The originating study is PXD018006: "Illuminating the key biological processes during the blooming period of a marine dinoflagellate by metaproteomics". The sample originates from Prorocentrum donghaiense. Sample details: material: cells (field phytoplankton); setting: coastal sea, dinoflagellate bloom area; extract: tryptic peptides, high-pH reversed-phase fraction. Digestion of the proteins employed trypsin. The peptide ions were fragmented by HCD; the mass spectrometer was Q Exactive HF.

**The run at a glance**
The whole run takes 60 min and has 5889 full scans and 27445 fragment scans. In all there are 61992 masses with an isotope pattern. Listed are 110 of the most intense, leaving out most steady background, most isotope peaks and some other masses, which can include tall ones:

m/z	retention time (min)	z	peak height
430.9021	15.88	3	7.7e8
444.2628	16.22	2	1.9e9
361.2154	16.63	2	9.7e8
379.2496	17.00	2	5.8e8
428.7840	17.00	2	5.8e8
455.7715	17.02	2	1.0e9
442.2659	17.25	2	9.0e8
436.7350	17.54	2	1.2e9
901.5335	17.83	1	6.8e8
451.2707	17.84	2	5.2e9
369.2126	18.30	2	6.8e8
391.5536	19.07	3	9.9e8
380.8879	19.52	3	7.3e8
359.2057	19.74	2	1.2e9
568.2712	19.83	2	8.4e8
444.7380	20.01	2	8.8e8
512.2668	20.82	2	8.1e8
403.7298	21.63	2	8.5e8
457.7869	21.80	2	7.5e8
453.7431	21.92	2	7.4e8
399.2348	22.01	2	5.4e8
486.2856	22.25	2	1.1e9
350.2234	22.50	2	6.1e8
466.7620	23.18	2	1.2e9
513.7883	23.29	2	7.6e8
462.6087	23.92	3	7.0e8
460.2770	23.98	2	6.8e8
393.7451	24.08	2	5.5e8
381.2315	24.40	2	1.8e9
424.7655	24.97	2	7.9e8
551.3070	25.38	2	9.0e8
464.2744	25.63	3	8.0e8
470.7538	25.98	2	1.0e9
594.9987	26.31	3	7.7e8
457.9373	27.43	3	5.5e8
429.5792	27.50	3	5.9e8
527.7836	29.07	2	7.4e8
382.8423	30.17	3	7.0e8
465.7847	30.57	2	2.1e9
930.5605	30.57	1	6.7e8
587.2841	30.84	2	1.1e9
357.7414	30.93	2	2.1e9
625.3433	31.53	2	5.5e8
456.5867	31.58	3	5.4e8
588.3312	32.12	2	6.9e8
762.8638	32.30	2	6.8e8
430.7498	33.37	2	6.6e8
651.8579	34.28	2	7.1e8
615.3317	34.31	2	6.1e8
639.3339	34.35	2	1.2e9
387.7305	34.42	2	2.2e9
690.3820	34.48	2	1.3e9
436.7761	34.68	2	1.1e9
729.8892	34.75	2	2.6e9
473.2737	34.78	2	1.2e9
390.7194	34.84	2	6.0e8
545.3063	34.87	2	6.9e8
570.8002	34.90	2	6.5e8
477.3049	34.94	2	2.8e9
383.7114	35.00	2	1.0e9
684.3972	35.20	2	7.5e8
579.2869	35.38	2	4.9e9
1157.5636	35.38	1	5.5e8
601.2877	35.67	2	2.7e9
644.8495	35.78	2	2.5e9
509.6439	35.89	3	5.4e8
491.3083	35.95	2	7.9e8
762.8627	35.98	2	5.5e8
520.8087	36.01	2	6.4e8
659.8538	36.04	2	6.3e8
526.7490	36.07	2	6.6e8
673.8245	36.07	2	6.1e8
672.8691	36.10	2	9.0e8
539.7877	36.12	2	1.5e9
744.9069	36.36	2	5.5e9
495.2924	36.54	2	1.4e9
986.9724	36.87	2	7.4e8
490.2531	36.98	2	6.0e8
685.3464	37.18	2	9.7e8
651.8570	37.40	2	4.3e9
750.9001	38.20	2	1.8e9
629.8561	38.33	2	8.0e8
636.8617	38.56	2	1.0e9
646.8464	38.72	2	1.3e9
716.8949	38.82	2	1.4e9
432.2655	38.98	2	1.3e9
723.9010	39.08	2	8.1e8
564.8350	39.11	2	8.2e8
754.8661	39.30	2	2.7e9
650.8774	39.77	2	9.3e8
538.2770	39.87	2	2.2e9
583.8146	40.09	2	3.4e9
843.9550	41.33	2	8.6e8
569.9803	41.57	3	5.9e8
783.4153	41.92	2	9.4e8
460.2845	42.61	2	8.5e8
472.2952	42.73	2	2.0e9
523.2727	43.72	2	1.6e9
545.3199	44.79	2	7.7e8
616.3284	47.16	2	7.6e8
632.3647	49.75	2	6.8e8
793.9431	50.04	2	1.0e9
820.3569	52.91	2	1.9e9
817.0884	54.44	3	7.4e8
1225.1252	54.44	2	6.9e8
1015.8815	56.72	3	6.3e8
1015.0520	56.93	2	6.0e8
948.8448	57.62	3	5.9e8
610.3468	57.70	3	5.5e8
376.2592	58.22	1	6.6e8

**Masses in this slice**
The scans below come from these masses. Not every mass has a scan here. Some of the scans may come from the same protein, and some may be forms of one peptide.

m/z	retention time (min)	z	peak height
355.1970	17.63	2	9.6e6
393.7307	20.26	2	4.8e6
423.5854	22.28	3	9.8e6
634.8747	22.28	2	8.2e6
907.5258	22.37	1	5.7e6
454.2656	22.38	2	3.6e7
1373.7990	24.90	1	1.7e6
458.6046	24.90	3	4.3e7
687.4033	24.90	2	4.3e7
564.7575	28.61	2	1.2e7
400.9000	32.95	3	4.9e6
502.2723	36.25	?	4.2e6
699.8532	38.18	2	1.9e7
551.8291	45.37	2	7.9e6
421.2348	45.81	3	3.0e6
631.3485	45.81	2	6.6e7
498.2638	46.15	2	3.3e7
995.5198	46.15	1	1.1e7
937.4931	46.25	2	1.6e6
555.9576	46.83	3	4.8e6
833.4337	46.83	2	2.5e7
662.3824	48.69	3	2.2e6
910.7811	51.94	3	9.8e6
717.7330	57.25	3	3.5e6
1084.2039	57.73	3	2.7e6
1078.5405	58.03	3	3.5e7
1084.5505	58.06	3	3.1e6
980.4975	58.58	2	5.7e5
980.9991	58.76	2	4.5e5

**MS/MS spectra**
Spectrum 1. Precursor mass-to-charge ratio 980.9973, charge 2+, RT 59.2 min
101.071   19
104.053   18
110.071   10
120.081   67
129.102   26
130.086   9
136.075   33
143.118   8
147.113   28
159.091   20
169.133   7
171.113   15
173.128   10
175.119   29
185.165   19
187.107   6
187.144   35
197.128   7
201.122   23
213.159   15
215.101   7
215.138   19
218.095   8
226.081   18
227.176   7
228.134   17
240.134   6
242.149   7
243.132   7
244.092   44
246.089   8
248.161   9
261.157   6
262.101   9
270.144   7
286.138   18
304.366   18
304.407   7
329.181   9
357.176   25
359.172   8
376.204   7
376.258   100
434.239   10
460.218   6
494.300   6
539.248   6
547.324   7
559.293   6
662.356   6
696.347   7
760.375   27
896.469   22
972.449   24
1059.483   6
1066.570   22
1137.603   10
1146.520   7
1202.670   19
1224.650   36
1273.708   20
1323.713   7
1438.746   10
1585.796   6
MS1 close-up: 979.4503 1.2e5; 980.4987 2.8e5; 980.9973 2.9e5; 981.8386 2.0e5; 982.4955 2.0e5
Interpreted peaks:
  120.08 imm. F
  244.09 b3-H2O
  1224.65 y12
  147.11 y1
  129.10 y1-H2O
  357.18 b4-H2O
  1066.57 y10
  896.47 y8
  1137.60 y11
  1438.75 y14
  130.09 y1-NH3
  329.18 SAGI internal
  262.10 b3
  696.35 y6
  1323.71 y13
  242.15 AGI internal
  662.36 y13 2+
  1585.80 y15
  494.30 y4
Suggested sequence: SSSIFDVSAGISLSDTFVK at M+1 [firm, 99%]

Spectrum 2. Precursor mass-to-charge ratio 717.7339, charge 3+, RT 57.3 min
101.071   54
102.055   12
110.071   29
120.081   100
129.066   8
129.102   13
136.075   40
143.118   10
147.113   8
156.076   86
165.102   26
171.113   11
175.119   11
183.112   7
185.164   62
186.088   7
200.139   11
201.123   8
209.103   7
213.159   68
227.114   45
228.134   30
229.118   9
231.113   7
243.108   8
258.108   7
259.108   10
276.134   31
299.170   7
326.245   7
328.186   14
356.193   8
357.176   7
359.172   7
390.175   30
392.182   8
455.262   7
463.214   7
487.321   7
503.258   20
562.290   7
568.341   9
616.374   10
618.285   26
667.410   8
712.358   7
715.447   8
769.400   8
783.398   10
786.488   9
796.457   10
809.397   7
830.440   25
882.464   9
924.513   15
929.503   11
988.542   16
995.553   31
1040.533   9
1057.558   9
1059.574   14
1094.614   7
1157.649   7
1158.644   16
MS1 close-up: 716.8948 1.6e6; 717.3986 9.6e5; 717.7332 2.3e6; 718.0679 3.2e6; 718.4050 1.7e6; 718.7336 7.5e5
Interpreted peaks:
  156.08 y1
  213.16 b2
  185.16 a2
  101.07 imm. Q
  227.11 y2
  136.08 imm. Y
  995.55 b10
  390.18 y3
  228.13 QV internal
  110.07 imm. H
  618.29 y5
  830.44 y7
  503.26 y4
  924.51 b9
  328.19 LVD internal
  102.06 imm. E
  171.11 IG internal
  929.50 y8
  200.14 QV-CO internal
  143.12 IG-CO internal
  796.46 b8
  1040.53 y9-NH3
  568.34 b6
  1057.56 y9
  229.12 VE internal
  243.11 GGQ internal
  356.19 IGGQ internal
  392.18 DIY internal
  667.41 b7
  201.12 VE-CO internal
  258.11 EQ internal
  186.09 GQ internal
  463.21 DIYA internal
  1094.61 b11
  209.10 y2-H2O
  326.25 b3
  357.18 QVE internal
  299.17 QAV internal
Suggested sequence: VLIGGQVEQAVQVLVDIYAH [firm, 99%]

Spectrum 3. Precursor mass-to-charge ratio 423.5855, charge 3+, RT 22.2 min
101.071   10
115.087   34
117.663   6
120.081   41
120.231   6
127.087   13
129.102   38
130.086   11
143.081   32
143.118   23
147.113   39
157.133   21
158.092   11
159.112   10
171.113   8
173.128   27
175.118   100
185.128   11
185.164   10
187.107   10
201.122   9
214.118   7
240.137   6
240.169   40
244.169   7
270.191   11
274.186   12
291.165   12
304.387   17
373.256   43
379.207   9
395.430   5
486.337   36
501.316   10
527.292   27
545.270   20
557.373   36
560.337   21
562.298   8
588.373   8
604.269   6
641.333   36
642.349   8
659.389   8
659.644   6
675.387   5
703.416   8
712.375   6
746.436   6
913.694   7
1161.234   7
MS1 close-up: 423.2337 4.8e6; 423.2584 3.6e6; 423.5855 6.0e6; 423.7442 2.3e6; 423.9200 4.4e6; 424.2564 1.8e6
Interpreted peaks:
  175.12 y1
  373.26 y3
  557.37 y5
  486.34 y4
  641.33 b5
  527.29 b4
  127.09 b2-NH3 2+
  274.19 y2
  158.09 y1-NH3
  270.19 b2
  101.07 imm. Q
  712.38 b6
Suggested sequence: RLEQNAALVVR [firm, 99%]

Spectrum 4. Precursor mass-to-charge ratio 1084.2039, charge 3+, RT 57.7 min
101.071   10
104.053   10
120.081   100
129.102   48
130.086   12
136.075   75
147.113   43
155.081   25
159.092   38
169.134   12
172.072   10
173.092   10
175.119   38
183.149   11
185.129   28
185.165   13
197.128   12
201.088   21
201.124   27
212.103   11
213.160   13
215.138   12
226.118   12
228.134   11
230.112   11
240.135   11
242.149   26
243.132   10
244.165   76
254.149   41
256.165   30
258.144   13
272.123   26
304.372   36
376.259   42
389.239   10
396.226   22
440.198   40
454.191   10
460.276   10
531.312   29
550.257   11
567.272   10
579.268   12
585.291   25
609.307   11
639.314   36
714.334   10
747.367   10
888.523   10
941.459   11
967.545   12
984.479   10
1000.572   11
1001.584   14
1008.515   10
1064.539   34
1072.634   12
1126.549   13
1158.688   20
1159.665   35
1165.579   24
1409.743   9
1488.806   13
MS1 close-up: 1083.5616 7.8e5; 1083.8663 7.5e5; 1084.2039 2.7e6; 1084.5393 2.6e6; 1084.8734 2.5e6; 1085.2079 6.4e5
Interpreted peaks:
  120.08 imm. F
  244.17 y2
  129.10 y1-H2O
  147.11 y1
  1064.54 y9
  256.17 AIA internal
  272.12 b3
  585.29 b6
  1165.58 y10
  201.09 b2
  1126.55 b11
  130.09 y1-NH3
  212.10 AGT-H2O internal
  230.11 AGT internal
  941.46 b9
  104.05 imm. M
  454.19 b5-H2O
  173.09 a2
  747.37 y6
  714.33 b7
  101.07 imm. Q
  567.27 b6-H2O
  1409.74 y12
Suggested sequence: EAAEALEQVNAIAAGTATEMLTGFLEM(+15.99)NLPK at M+1 [good, 85%]

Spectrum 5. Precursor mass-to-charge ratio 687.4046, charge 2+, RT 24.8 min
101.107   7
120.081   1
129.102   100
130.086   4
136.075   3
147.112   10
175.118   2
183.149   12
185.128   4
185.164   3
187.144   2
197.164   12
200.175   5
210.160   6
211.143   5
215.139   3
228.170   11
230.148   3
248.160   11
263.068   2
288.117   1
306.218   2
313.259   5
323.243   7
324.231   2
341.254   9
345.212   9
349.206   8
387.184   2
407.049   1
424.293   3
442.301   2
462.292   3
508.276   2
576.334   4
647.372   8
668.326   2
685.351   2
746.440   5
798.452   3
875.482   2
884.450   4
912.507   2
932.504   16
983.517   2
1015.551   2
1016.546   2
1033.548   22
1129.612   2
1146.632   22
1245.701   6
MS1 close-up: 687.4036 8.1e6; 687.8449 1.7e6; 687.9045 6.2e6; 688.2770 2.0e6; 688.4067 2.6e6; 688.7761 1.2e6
Interpreted peaks:
  129.10 y1-H2O
  1033.55 y10
  1146.63 y11
  932.50 y9
  248.16 y2
  228.17 b2
  147.11 y1
  341.25 b3
  349.21 y3
  647.37 y6
  101.11 a1
  323.24 b3-H2O
  210.16 b2-H2O
  1245.70 y12
  313.26 a3
  746.44 y7
  211.14 b2-NH3
  200.18 a2
  576.33 y5
  130.09 y1-NH3
  230.15 y2-H2O
  462.29 y4
  215.14 IT internal
  424.29 b4-H2O
  912.51 b9
  187.14 IT-CO internal
  442.30 b4
  875.48 y8
  324.23 b3-NH3
  1129.61 y11-NH3
  508.28 y10-H2O 2+
  387.18 TGEV internal
  288.12 TGE internal
Suggested sequence: KVITGEVANLTTK [firm, 99%]

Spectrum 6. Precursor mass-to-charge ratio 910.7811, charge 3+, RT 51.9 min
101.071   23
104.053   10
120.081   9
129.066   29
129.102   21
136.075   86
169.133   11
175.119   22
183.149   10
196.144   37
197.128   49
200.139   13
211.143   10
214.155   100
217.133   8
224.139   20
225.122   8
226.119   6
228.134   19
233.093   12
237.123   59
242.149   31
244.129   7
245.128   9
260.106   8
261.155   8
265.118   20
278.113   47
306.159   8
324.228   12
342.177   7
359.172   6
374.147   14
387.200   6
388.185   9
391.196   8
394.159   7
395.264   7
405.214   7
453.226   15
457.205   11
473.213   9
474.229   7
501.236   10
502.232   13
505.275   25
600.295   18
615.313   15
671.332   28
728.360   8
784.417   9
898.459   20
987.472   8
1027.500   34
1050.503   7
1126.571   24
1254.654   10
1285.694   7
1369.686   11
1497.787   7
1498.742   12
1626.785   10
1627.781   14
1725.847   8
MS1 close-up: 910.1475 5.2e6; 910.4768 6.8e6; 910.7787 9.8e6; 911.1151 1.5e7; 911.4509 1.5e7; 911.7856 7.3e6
Interpreted peaks:
  214.16 a2
  136.08 imm. Y
  278.11 YN internal
  1027.50 y8
  242.15 b2
  671.33 y5
  1126.57 y9
  101.07 a1
  175.12 y1
  224.14 b2-H2O
  898.46 y7
  228.13 NI internal
  600.30 y4
  615.31 b5-NH3
  453.23 y3
  374.15 NMQ internal
  1627.78 y13 iso1
  502.23 b4-NH3
  200.14 NI-CO internal
  1498.74 y12
  1369.69 y11
  104.05 imm. M
  1626.79 y13
  1254.65 y10
  120.08 imm. F
  473.21 NINM internal
  784.42 y6
  388.19 b3-NH3
  391.20 IYN internal
  260.11 MQ internal
  987.47 b8-H2O
  225.12 b2-NH3
  1725.85 y14
  306.16 y2
  342.18 NIN internal
  405.21 b3
  244.13 DK internal
  387.20 b3-H2O
  359.17 INM internal
Suggested sequence: QIYNINMQVQEDKVENLAFFMR [firm, 99%]

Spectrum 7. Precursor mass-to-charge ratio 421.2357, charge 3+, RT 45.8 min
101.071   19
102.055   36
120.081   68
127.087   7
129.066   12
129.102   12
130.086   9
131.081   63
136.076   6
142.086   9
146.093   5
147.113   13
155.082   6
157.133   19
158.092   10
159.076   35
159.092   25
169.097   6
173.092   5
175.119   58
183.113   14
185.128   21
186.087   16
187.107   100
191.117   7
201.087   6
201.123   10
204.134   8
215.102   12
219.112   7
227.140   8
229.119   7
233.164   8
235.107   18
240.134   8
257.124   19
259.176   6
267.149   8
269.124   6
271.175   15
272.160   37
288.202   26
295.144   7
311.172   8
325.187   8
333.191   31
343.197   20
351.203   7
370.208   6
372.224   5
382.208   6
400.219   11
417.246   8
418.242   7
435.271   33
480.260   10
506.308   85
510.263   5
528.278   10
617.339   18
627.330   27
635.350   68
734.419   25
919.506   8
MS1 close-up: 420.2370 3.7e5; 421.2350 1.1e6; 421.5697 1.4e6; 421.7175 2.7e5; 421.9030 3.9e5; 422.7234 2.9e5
Interpreted peaks:
  506.31 y4
  635.35 y5
  120.08 imm. F
  131.08 a2
  175.12 y1
  272.16 b3
  102.06 imm. E
  159.08 b2
  435.27 y3
  288.20 y2
  734.42 y6
  185.13 AL internal
  343.20 b4
  101.07 imm. Q
  157.13 AL-CO internal
  257.12 AGQ internal
  617.34 y5-H2O
  186.09 GQ internal
  271.18 y2-NH3
  129.07 AG internal
  400.22 b5
  201.12 VE-CO internal
  158.09 y1-NH3
  528.28 b6
  919.51 y8
  325.19 b4-H2O
  191.12 AF-CO internal
  418.24 y3-NH3
  229.12 VE internal
  219.11 AF internal
  370.21 LAGQ internal
  382.21 b5-H2O
  201.09 EA internal
  510.26 b6-H2O
  372.22 a5
  173.09 EA-CO internal
Suggested sequence: SALAGQVEAFLR [firm, 99%]

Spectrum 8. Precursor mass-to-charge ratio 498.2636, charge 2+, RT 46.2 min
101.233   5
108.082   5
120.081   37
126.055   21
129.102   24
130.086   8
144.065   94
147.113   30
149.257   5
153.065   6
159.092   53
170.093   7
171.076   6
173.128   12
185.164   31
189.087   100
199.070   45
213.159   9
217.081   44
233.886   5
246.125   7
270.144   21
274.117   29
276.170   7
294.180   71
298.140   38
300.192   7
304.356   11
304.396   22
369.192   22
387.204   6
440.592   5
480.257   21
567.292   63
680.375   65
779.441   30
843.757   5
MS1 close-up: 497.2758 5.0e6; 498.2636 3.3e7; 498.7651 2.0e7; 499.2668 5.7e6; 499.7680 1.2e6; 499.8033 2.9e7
Interpreted peaks:
  189.09 a2
  294.18 y2
  680.38 y5
  567.29 y4
  159.09 imm. W
  199.07 b2-H2O
  217.08 b2
  298.14 b3-H2O
  120.08 imm. F
  185.16 VI-CO internal
  147.11 y1
  779.44 y6
  274.12 SW internal
  129.10 y1-H2O
  369.19 ISW-H2O internal
  480.26 y3
  213.16 VI internal
  130.09 y1-NH3
  276.17 y2-H2O
  246.13 SW-CO internal
  300.19 VIS internal
  387.20 ISW internal
Suggested sequence: DTVISWFK [firm, 99%]

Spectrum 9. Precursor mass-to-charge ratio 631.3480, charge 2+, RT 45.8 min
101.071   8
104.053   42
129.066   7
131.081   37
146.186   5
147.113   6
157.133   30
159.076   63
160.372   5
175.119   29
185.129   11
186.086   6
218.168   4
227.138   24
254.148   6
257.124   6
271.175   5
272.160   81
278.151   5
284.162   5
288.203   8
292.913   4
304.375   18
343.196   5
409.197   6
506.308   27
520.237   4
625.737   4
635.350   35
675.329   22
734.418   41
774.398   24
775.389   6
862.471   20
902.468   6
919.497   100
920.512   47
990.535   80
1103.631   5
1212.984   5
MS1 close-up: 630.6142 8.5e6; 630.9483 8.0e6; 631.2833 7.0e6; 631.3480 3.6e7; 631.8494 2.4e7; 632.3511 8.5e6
Same neutral mass as scan 7, at another charge and at about the same time. The peaks in common include that scan's b3, b4, y1, y2, y4, y5, y6 and y8.
Interpreted peaks:
  919.50 y8
  272.16 b3
  990.54 y9
  159.08 b2
  734.42 y6
  131.08 a2
  635.35 y5
  157.13 AL-CO internal
  175.12 y1
  506.31 y4
  862.47 y7
  185.13 AL internal
  101.07 imm. Q
  288.20 y2
  129.07 AG internal
  257.12 AGQ internal
  254.15 b3-H2O
  186.09 GQ internal
  902.47 y8-NH3
  271.18 y2-NH3
  343.20 b4
Suggested sequence: SALAGQVEAFLR [firm, 99%]

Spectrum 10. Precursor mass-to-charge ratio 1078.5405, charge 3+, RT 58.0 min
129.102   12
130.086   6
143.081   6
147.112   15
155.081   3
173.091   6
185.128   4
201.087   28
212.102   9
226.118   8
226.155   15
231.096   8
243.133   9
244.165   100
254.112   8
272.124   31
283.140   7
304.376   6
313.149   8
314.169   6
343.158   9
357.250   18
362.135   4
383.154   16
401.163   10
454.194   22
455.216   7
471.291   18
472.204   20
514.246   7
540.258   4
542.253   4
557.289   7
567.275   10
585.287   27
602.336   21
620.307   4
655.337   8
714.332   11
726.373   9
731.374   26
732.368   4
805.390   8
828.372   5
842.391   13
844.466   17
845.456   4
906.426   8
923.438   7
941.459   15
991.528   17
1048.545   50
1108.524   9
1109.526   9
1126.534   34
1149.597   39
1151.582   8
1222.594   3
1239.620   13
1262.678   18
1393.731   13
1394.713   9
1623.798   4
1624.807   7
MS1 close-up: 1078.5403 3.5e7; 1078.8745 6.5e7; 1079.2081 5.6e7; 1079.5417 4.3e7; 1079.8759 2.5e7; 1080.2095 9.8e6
Interpreted peaks:
  244.17 y2
  1048.55 y9
  1149.60 y10
  1126.53 b11
  272.12 b3
  201.09 b2
  585.29 b6
  731.37 y6
  454.19 b5-H2O
  602.34 y5
  472.20 b5
  357.25 y3
  1262.68 y11
  471.29 y4
  991.53 y8
  844.47 y7
  383.15 b4-H2O
  226.16 y2-H2O
  941.46 b9
  147.11 y1
  842.39 b8
  1393.73 y12
  1239.62 b12
  129.10 y1-H2O
  714.33 b7
  401.16 b4
  567.28 b6-H2O
  243.13 LE internal
  1109.53 b11-H2O iso1
  1108.52 b11-H2O
  343.16 AAEA internal
  231.10 TE internal
  254.11 b3-H2O
  557.29 a6
  923.44 b9-H2O
  314.17 EAL internal
  173.09 a2
  143.08 AA internal
  130.09 y1-NH3
  185.13 AL internal
  1623.80 y14
  362.14 TEM internal
  1222.59 b12-NH3
Suggested sequence: EAAEALEQVNAIAAGTATEMLTGFLEMNLPK [firm, 99%]

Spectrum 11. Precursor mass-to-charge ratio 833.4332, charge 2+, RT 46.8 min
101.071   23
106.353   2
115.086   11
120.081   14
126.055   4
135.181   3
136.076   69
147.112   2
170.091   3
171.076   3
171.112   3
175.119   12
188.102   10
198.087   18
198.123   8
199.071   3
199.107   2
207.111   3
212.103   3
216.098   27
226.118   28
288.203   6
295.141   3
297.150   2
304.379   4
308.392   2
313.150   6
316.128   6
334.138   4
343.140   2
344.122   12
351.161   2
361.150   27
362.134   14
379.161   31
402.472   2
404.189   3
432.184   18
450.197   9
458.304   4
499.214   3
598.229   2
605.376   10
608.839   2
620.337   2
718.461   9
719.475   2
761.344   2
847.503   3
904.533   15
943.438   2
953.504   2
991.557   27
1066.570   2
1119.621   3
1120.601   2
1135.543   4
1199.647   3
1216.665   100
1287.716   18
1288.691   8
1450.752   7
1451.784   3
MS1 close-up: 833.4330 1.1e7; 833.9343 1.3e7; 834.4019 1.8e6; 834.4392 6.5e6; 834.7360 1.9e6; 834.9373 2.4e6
Interpreted peaks:
  1216.67 y11
  136.08 imm. Y
  379.16 b3
  226.12 PQ internal
  361.15 b3-H2O
  216.10 b2
  991.56 y9
  101.07 a1
  432.18 b4-H2O
  198.09 b2-H2O
  362.13 b3-NH3
  120.08 imm. F
  175.12 y1
  188.10 a2
  605.38 y5
  718.46 y6
  450.20 b4
  198.12 PQ-CO internal
  288.20 y2
  313.15 PQS internal
  458.30 y4
  1119.62 y10
  199.07 b2-NH3
  1199.65 y11-NH3
  847.50 y7
  295.14 PQS-H2O internal
  499.21 PQSGE internal
  171.11 GI internal
  608.84 y11 2+
Suggested sequence: QSYAPQSGEIFGILR [firm, 99%]

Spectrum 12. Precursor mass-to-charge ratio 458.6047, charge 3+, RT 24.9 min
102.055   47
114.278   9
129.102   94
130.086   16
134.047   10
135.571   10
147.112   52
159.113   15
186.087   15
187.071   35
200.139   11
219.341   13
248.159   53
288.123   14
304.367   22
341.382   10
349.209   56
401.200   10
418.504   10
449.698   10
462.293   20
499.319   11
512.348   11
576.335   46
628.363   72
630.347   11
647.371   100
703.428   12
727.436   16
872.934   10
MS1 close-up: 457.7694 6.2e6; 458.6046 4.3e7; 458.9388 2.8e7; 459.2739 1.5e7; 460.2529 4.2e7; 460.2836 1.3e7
Same neutral mass as scan 5, at another charge and at about the same time. Recurring here: that scan's y1, y2, y3, y4, y5 and y6.
Interpreted peaks:
  647.37 y6
  129.10 y1-H2O
  628.36 b6
  349.21 y3
  248.16 y2
  147.11 y1
  102.06 imm. E
  576.34 y5
  187.07 GE internal
  462.29 y4
  130.09 y1-NH3
  727.44 b7
  186.09 AN internal
  499.32 b5
  630.35 y6-NH3
  401.20 ITGE internal
Suggested sequence: KVITGEVANLTTK [firm, 99%]

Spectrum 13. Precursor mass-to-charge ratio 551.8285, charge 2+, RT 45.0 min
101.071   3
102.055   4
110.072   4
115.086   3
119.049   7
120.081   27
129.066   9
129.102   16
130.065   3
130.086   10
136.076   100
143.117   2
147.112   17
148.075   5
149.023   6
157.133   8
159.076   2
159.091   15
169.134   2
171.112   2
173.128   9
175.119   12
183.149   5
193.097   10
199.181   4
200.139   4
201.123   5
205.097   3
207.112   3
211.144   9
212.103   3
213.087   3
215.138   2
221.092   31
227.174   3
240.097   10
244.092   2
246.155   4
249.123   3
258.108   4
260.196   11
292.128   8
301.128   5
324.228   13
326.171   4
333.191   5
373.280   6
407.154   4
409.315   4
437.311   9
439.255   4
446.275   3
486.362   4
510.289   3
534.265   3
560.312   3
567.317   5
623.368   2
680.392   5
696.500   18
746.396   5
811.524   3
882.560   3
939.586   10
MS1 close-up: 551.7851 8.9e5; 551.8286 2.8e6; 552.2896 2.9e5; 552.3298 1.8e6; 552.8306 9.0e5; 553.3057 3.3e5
Interpreted peaks:
  136.08 imm. Y
  221.09 b2
  696.50 y6
  147.11 y1
  129.10 y1-H2O
  324.23 PLL internal
  260.20 y2
  939.59 y9
  193.10 a2
  130.09 y1-NH3
  129.07 GA internal
  211.14 PL internal
  437.31 PLLI internal
  292.13 b3
  373.28 y3
  183.15 PL-CO internal
  439.26 DPLL internal
  486.36 y4
  199.18 LL-CO internal
  326.17 DPL internal
  407.15 b4
  227.17 LL internal
  213.09 DP internal
  882.56 y8
  101.07 GA-CO internal
  811.52 y7
  244.09 GAD internal
Suggested sequence: YGADPLLILK [firm, 99%]

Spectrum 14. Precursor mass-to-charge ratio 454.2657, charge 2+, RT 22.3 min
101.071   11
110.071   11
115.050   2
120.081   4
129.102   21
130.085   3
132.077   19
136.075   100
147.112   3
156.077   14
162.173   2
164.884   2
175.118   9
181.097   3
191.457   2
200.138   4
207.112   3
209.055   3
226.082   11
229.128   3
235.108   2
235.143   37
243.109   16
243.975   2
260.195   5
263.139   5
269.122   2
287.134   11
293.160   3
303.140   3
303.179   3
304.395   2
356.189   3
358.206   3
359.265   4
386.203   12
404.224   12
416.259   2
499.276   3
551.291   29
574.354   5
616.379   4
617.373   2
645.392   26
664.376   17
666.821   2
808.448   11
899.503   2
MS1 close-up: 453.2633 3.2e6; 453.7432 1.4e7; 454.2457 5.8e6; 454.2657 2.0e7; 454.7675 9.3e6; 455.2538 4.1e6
Interpreted peaks:
  136.08 imm. Y
  235.14 a2
  645.39 y6
  129.10 y1-H2O
  386.20 ASQV internal
  808.45 y7
  101.07 imm. Q
  287.13 ASQ internal
  574.35 y5
  263.14 b2
  260.20 y2
  359.27 y3
  130.09 y1-NH3
  147.11 y1
  207.11 YA-CO internal
  235.11 YA internal
  269.12 ASQ-H2O internal
Suggested sequence: VYASQVLK [good, 90%]

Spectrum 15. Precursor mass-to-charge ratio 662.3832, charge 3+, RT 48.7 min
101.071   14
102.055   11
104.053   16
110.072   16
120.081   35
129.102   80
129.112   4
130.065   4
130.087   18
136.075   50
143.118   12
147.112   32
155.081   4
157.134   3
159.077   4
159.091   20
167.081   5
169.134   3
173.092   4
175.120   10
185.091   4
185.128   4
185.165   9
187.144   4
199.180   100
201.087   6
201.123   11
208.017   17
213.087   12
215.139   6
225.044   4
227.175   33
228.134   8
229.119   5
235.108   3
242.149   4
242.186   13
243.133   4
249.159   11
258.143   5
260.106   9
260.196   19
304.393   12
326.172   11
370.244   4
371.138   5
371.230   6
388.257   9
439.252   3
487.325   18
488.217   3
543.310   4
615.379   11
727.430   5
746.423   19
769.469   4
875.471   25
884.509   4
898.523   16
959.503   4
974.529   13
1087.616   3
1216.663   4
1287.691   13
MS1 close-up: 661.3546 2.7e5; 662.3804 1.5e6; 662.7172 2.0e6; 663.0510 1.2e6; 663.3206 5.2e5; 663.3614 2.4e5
Interpreted peaks: nothing assigned
Suggested sequence: not identified

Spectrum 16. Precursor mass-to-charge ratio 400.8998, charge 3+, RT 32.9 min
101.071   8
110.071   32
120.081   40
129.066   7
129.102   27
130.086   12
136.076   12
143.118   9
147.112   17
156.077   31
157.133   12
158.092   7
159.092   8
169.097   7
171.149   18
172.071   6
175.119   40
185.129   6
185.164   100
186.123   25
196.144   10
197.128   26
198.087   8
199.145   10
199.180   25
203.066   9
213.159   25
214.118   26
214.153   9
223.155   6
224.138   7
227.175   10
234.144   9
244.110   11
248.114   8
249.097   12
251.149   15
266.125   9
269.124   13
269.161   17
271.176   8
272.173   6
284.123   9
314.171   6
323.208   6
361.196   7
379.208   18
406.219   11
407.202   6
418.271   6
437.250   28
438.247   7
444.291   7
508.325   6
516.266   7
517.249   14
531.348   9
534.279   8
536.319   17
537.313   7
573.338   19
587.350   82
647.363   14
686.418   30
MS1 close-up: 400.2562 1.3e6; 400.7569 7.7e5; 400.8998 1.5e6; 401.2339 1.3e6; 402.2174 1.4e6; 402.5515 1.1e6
Interpreted peaks:
  110.07 imm. H
  156.08 y1
  437.25 b4-H2O
  379.21 IQH internal
  536.32 b5-H2O
  269.16 y2
  251.15 y2-H2O
  517.25 y4-NH3
  647.36 y5
  406.22 y3
  214.15 a2
  534.28 y4
  101.07 a1
  224.14 b2-H2O
  516.27 y4-H2O
  323.21 b3-H2O
Suggested sequence: QLVNVIQHLH [firm, 99%]

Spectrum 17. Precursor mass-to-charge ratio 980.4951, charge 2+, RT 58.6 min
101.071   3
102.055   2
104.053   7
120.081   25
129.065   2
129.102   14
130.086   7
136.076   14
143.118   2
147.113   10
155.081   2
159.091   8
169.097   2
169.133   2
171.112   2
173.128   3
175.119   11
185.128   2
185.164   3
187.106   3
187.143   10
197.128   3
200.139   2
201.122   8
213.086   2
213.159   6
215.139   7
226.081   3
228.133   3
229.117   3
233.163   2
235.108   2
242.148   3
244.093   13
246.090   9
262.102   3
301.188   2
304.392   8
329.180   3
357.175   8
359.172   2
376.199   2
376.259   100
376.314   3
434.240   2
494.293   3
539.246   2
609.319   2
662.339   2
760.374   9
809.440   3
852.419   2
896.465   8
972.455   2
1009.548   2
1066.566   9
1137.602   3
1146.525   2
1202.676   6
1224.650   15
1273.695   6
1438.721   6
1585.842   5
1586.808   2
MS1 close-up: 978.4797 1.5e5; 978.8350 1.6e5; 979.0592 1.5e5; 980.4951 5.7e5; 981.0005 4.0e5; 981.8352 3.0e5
Interpreted peaks:
  120.08 imm. F
  1224.65 y12
  129.10 y1-H2O
  244.09 b3-H2O
  147.11 y1
  1066.57 y10
  357.18 b4-H2O
  896.47 y8
  130.09 y1-NH3
  1438.72 y14
  1137.60 y11
  242.15 AGI internal
  329.18 SAGI internal
  494.29 y4
  262.10 b3
  809.44 y7
  1009.55 y9
  609.32 y5
Suggested sequence: SSSIFDVSAGISLSDTFVK [firm, 99%]

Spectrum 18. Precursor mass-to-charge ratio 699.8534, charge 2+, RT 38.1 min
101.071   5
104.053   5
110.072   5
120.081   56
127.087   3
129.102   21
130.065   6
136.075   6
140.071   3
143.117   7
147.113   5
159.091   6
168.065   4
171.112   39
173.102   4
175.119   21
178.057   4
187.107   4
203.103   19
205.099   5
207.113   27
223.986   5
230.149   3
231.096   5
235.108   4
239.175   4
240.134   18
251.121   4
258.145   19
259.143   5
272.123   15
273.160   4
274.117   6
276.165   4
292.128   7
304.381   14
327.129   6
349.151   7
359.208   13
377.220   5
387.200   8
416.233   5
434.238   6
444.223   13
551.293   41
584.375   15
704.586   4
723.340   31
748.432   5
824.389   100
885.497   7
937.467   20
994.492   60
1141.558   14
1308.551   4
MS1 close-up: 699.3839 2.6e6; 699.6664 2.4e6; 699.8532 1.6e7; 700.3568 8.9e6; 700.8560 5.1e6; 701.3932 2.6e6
Interpreted peaks:
  824.39 y7
  994.49 y9
  120.08 imm. F
  551.29 y4
  171.11 b2
  723.34 y6
  207.11 SF-CO internal
  175.12 y1
  937.47 y8
  258.15 b3
  240.13 b3-H2O
  1141.56 y10
  444.22 b5-H2O
  387.20 b4-H2O
  292.13 GSF internal
  349.15 GSFG internal
  143.12 a2
  274.12 GSF-H2O internal
  101.07 imm. Q
  205.10 FG internal
  259.14 y2-NH3
  276.17 y2
  235.11 SF internal
  230.15 a3
Suggested sequence: LGSFGITGDFQTR [firm, 99%]

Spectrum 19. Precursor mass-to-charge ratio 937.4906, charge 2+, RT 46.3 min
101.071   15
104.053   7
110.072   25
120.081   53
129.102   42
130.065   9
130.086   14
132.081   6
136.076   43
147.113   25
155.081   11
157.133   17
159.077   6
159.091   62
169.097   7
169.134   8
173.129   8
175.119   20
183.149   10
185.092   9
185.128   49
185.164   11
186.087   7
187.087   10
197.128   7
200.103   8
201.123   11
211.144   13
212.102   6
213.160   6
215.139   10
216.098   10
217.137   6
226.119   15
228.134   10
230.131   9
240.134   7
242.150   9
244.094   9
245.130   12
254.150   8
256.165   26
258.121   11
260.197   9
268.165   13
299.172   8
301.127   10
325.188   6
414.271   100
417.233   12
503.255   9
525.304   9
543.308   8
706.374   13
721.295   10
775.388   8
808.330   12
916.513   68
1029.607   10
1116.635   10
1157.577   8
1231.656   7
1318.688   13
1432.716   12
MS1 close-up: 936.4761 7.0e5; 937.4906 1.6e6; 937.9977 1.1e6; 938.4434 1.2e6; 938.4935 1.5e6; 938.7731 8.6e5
Interpreted peaks:
  414.27 y4
  916.51 y8
  159.09 imm. W
  185.13 b2
  136.08 imm. Y
  129.10 y1-H2O
  256.17 b3
  147.11 y1
  157.13 a2
  130.09 y1-NH3
  211.14 LP internal
  1318.69 y12
  706.37 y6
  268.17 PGL internal
  155.08 PG internal
  258.12 AW internal
  201.12 SL internal
  183.15 LP-CO internal
  1116.64 y10
  301.13 WN internal
  260.20 y2
  525.30 y5-H2O
  543.31 y5
  173.13 SL-CO internal
  1231.66 y11
Suggested sequence: IAAWNSDSLPIYEPGLK [firm, 99%]

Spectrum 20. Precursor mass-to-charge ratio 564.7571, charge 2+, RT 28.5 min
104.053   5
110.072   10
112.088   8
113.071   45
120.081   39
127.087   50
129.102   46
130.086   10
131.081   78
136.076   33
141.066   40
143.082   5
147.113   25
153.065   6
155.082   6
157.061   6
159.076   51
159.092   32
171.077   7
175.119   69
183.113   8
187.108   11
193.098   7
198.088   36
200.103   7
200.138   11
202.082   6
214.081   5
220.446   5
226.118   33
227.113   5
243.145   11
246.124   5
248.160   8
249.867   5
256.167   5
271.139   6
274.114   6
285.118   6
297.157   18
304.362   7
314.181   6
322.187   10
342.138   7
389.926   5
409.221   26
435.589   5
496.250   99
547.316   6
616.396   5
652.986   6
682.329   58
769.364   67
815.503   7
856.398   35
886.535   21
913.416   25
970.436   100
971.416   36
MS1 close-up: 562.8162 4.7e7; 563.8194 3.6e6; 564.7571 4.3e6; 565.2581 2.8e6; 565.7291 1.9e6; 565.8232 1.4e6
Interpreted peaks:
  970.44 y9
  496.25 y4
  131.08 a2
  175.12 y1
  769.36 y6
  682.33 y5
  159.08 b2
  141.07 b2-H2O
  120.08 imm. F
  198.09 b3-H2O
  856.40 y7
  159.09 imm. W
  409.22 y3
  913.42 y8
  322.19 y2
  112.09 imm. R-NH3
  342.14 b5-H2O
  202.08 GGS internal
Suggested sequence: GTGGSSWSSFR [firm, 99%]

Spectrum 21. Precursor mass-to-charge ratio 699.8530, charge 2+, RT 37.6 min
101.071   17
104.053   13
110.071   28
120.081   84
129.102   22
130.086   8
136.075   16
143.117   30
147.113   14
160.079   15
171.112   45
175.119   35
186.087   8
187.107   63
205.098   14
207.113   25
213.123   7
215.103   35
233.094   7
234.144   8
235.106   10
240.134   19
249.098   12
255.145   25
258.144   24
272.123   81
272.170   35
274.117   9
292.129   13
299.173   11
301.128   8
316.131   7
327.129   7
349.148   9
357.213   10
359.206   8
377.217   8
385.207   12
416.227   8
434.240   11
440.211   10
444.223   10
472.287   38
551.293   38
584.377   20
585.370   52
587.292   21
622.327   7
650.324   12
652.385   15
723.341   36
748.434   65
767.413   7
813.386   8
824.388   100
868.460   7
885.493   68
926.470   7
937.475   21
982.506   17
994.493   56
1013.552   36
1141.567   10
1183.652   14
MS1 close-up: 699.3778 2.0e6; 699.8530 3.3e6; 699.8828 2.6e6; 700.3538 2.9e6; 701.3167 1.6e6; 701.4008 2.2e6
The same precursor as scan 18. The peaks in common include scan 18's b3, y1, y4, y6, y7, y8, y9 and y10.
Interpreted peaks:
  824.39 y7
  120.08 imm. F
  994.49 y9
  171.11 b2
  551.29 y4
  723.34 y6
  175.12 y1
  143.12 a2
  258.14 b3
  937.48 y8
  240.13 b3-H2O
  101.07 imm. Q
  292.13 GSF internal
  1141.57 y10
  444.22 b5-H2O
  274.12 GSF-H2O internal
  349.15 GSFG internal
Suggested sequence: LGSFGITGDFQTR [firm, 99%]

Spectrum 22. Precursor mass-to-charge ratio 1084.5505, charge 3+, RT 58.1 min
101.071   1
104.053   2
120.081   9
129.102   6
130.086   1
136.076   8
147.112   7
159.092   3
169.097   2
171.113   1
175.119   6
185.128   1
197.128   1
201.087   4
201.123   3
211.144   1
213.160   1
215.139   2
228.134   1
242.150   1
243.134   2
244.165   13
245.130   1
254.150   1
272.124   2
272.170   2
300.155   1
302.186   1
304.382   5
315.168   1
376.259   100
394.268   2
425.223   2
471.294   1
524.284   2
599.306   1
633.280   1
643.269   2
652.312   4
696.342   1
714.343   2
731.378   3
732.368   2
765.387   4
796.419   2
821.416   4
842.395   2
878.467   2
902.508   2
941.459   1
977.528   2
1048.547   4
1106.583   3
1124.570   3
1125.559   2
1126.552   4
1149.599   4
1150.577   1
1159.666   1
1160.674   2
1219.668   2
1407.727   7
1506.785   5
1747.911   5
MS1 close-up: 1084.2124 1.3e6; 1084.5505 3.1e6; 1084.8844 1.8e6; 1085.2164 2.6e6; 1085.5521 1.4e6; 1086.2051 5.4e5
Interpreted peaks:
  244.17 y2
  120.08 imm. F
  147.11 y1
  129.10 y1-H2O
  1048.55 y9
  1126.55 b11
  1149.60 y10
  201.09 b2
  731.38 y6
  272.12 b3
  104.05 imm. M
  714.34 b7
  842.40 b8
  101.07 imm. Q
  941.46 b9
  130.09 y1-NH3
  471.29 y4
Suggested sequence: EAAEALEQVNAIAAGTATEM(+15.99)LTGFLEMNLPK at M+2 [good, 90%]

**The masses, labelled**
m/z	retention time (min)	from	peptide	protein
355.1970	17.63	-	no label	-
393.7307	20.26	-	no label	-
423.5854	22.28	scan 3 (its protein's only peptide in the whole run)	RLEQNAALVVR	EF-hand domain-containing protein (A0ABN9RJ33) (rests on one peptide)
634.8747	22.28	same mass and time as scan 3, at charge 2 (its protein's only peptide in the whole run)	RLEQNAALVVR	EF-hand domain-containing protein (A0ABN9RJ33) (rests on one peptide)
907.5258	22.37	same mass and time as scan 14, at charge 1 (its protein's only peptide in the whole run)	VYASQVLK	Transketolase-like pyrimidine-binding domain-containing protein (A0ABN9RN29) (rests on one peptide)
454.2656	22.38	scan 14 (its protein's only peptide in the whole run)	VYASQVLK	Transketolase-like pyrimidine-binding domain-containing protein (A0ABN9RN29) (rests on one peptide)
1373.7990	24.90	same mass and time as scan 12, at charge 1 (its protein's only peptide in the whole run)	KVITGEVANLTTK	Uncharacterized protein (A0ABN9SBI7) (rests on one peptide)
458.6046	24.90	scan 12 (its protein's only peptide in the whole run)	KVITGEVANLTTK	Uncharacterized protein (A0ABN9SBI7) (rests on one peptide)
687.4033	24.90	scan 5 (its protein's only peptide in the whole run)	KVITGEVANLTTK	Uncharacterized protein (A0ABN9SBI7) (rests on one peptide)
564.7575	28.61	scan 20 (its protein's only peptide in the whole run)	GTGGSSWSSFR	protein-ribulosamine 3-kinase (A0ABN9RJM3) (rests on one peptide)
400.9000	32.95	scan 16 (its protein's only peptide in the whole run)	QLVNVIQHLH	Protein kinase domain-containing protein (A0ABN9VMV3) (rests on one peptide)
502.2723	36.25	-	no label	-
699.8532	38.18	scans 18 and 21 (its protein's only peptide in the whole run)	LGSFGITGDFQTR	ABC transporter domain-containing protein (A0ABN9RUZ8) (rests on one peptide)
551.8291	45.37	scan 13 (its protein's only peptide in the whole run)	YGADPLLILK	Elongation factor G, mitochondrial (A0ABN9WAH8) (rests on one peptide)
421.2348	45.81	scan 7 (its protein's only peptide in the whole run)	SALAGQVEAFLR	Uncharacterized protein (A0ABN9Y4W5) (rests on one peptide)
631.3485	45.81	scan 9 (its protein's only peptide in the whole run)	SALAGQVEAFLR	Uncharacterized protein (A0ABN9Y4W5) (rests on one peptide)
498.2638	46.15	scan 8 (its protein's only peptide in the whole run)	DTVISWFK	Sulfotransferase domain-containing protein (A0ABN9Q6P1) (rests on one peptide)
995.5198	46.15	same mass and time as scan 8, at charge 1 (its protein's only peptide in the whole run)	DTVISWFK	Sulfotransferase domain-containing protein (A0ABN9Q6P1) (rests on one peptide)
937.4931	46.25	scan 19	IAAWNSDSLPIYEPGLK	UDP-glucose 6-dehydrogenase (A0ABN9TII2)
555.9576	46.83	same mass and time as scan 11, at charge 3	QSYAPQSGEIFGILR	Uncharacterized protein (A0ABN9UW15)
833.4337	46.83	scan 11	QSYAPQSGEIFGILR	Uncharacterized protein (A0ABN9UW15)
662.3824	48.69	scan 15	no label	-
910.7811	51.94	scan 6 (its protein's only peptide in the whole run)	QIYNINMQVQEDKVENLAFFMR	GB1/RHD3-type G domain-containing protein (A0ABN9T6H2) (rests on one peptide)
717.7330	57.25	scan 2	VLIGGQVEQAVQVLVDIYAH	UDP-glucose 6-dehydrogenase (A0ABN9TII2)
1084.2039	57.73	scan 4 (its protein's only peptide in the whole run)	EAAEALEQVNAIAAGTATEMLTGFLEM(+15.99)NLPK at M+1	Nucleolar protein 58/56 N-terminal domain-containing protein (A0ABN9T5K4) (rests on one peptide)
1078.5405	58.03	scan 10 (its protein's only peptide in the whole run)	EAAEALEQVNAIAAGTATEMLTGFLEMNLPK	Nucleolar protein 58/56 N-terminal domain-containing protein (A0ABN9T5K4) (rests on one peptide)
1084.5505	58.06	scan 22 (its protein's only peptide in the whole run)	EAAEALEQVNAIAAGTATEM(+15.99)LTGFLEMNLPK at M+2	Nucleolar protein 58/56 N-terminal domain-containing protein (A0ABN9T5K4) (rests on one peptide)
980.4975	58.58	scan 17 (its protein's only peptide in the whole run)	SSSIFDVSAGISLSDTFVK	Glyceraldehyde-3-phosphate dehydrogenase (A0ABN9V9J2) (rests on one peptide)
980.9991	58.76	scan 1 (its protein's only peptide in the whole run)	SSSIFDVSAGISLSDTFVK at M+1	Glyceraldehyde-3-phosphate dehydrogenase (A0ABN9V9J2) (rests on one peptide)

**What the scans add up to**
- Scans 2 and 19: 2 peptides of UDP-glucose 6-dehydrogenase (PCOR1329_LOCUS39441, A0ABN9TII2, Prorocentrum cordatum). These scans cover residues 23-39 and 163-182 of its 450 residues.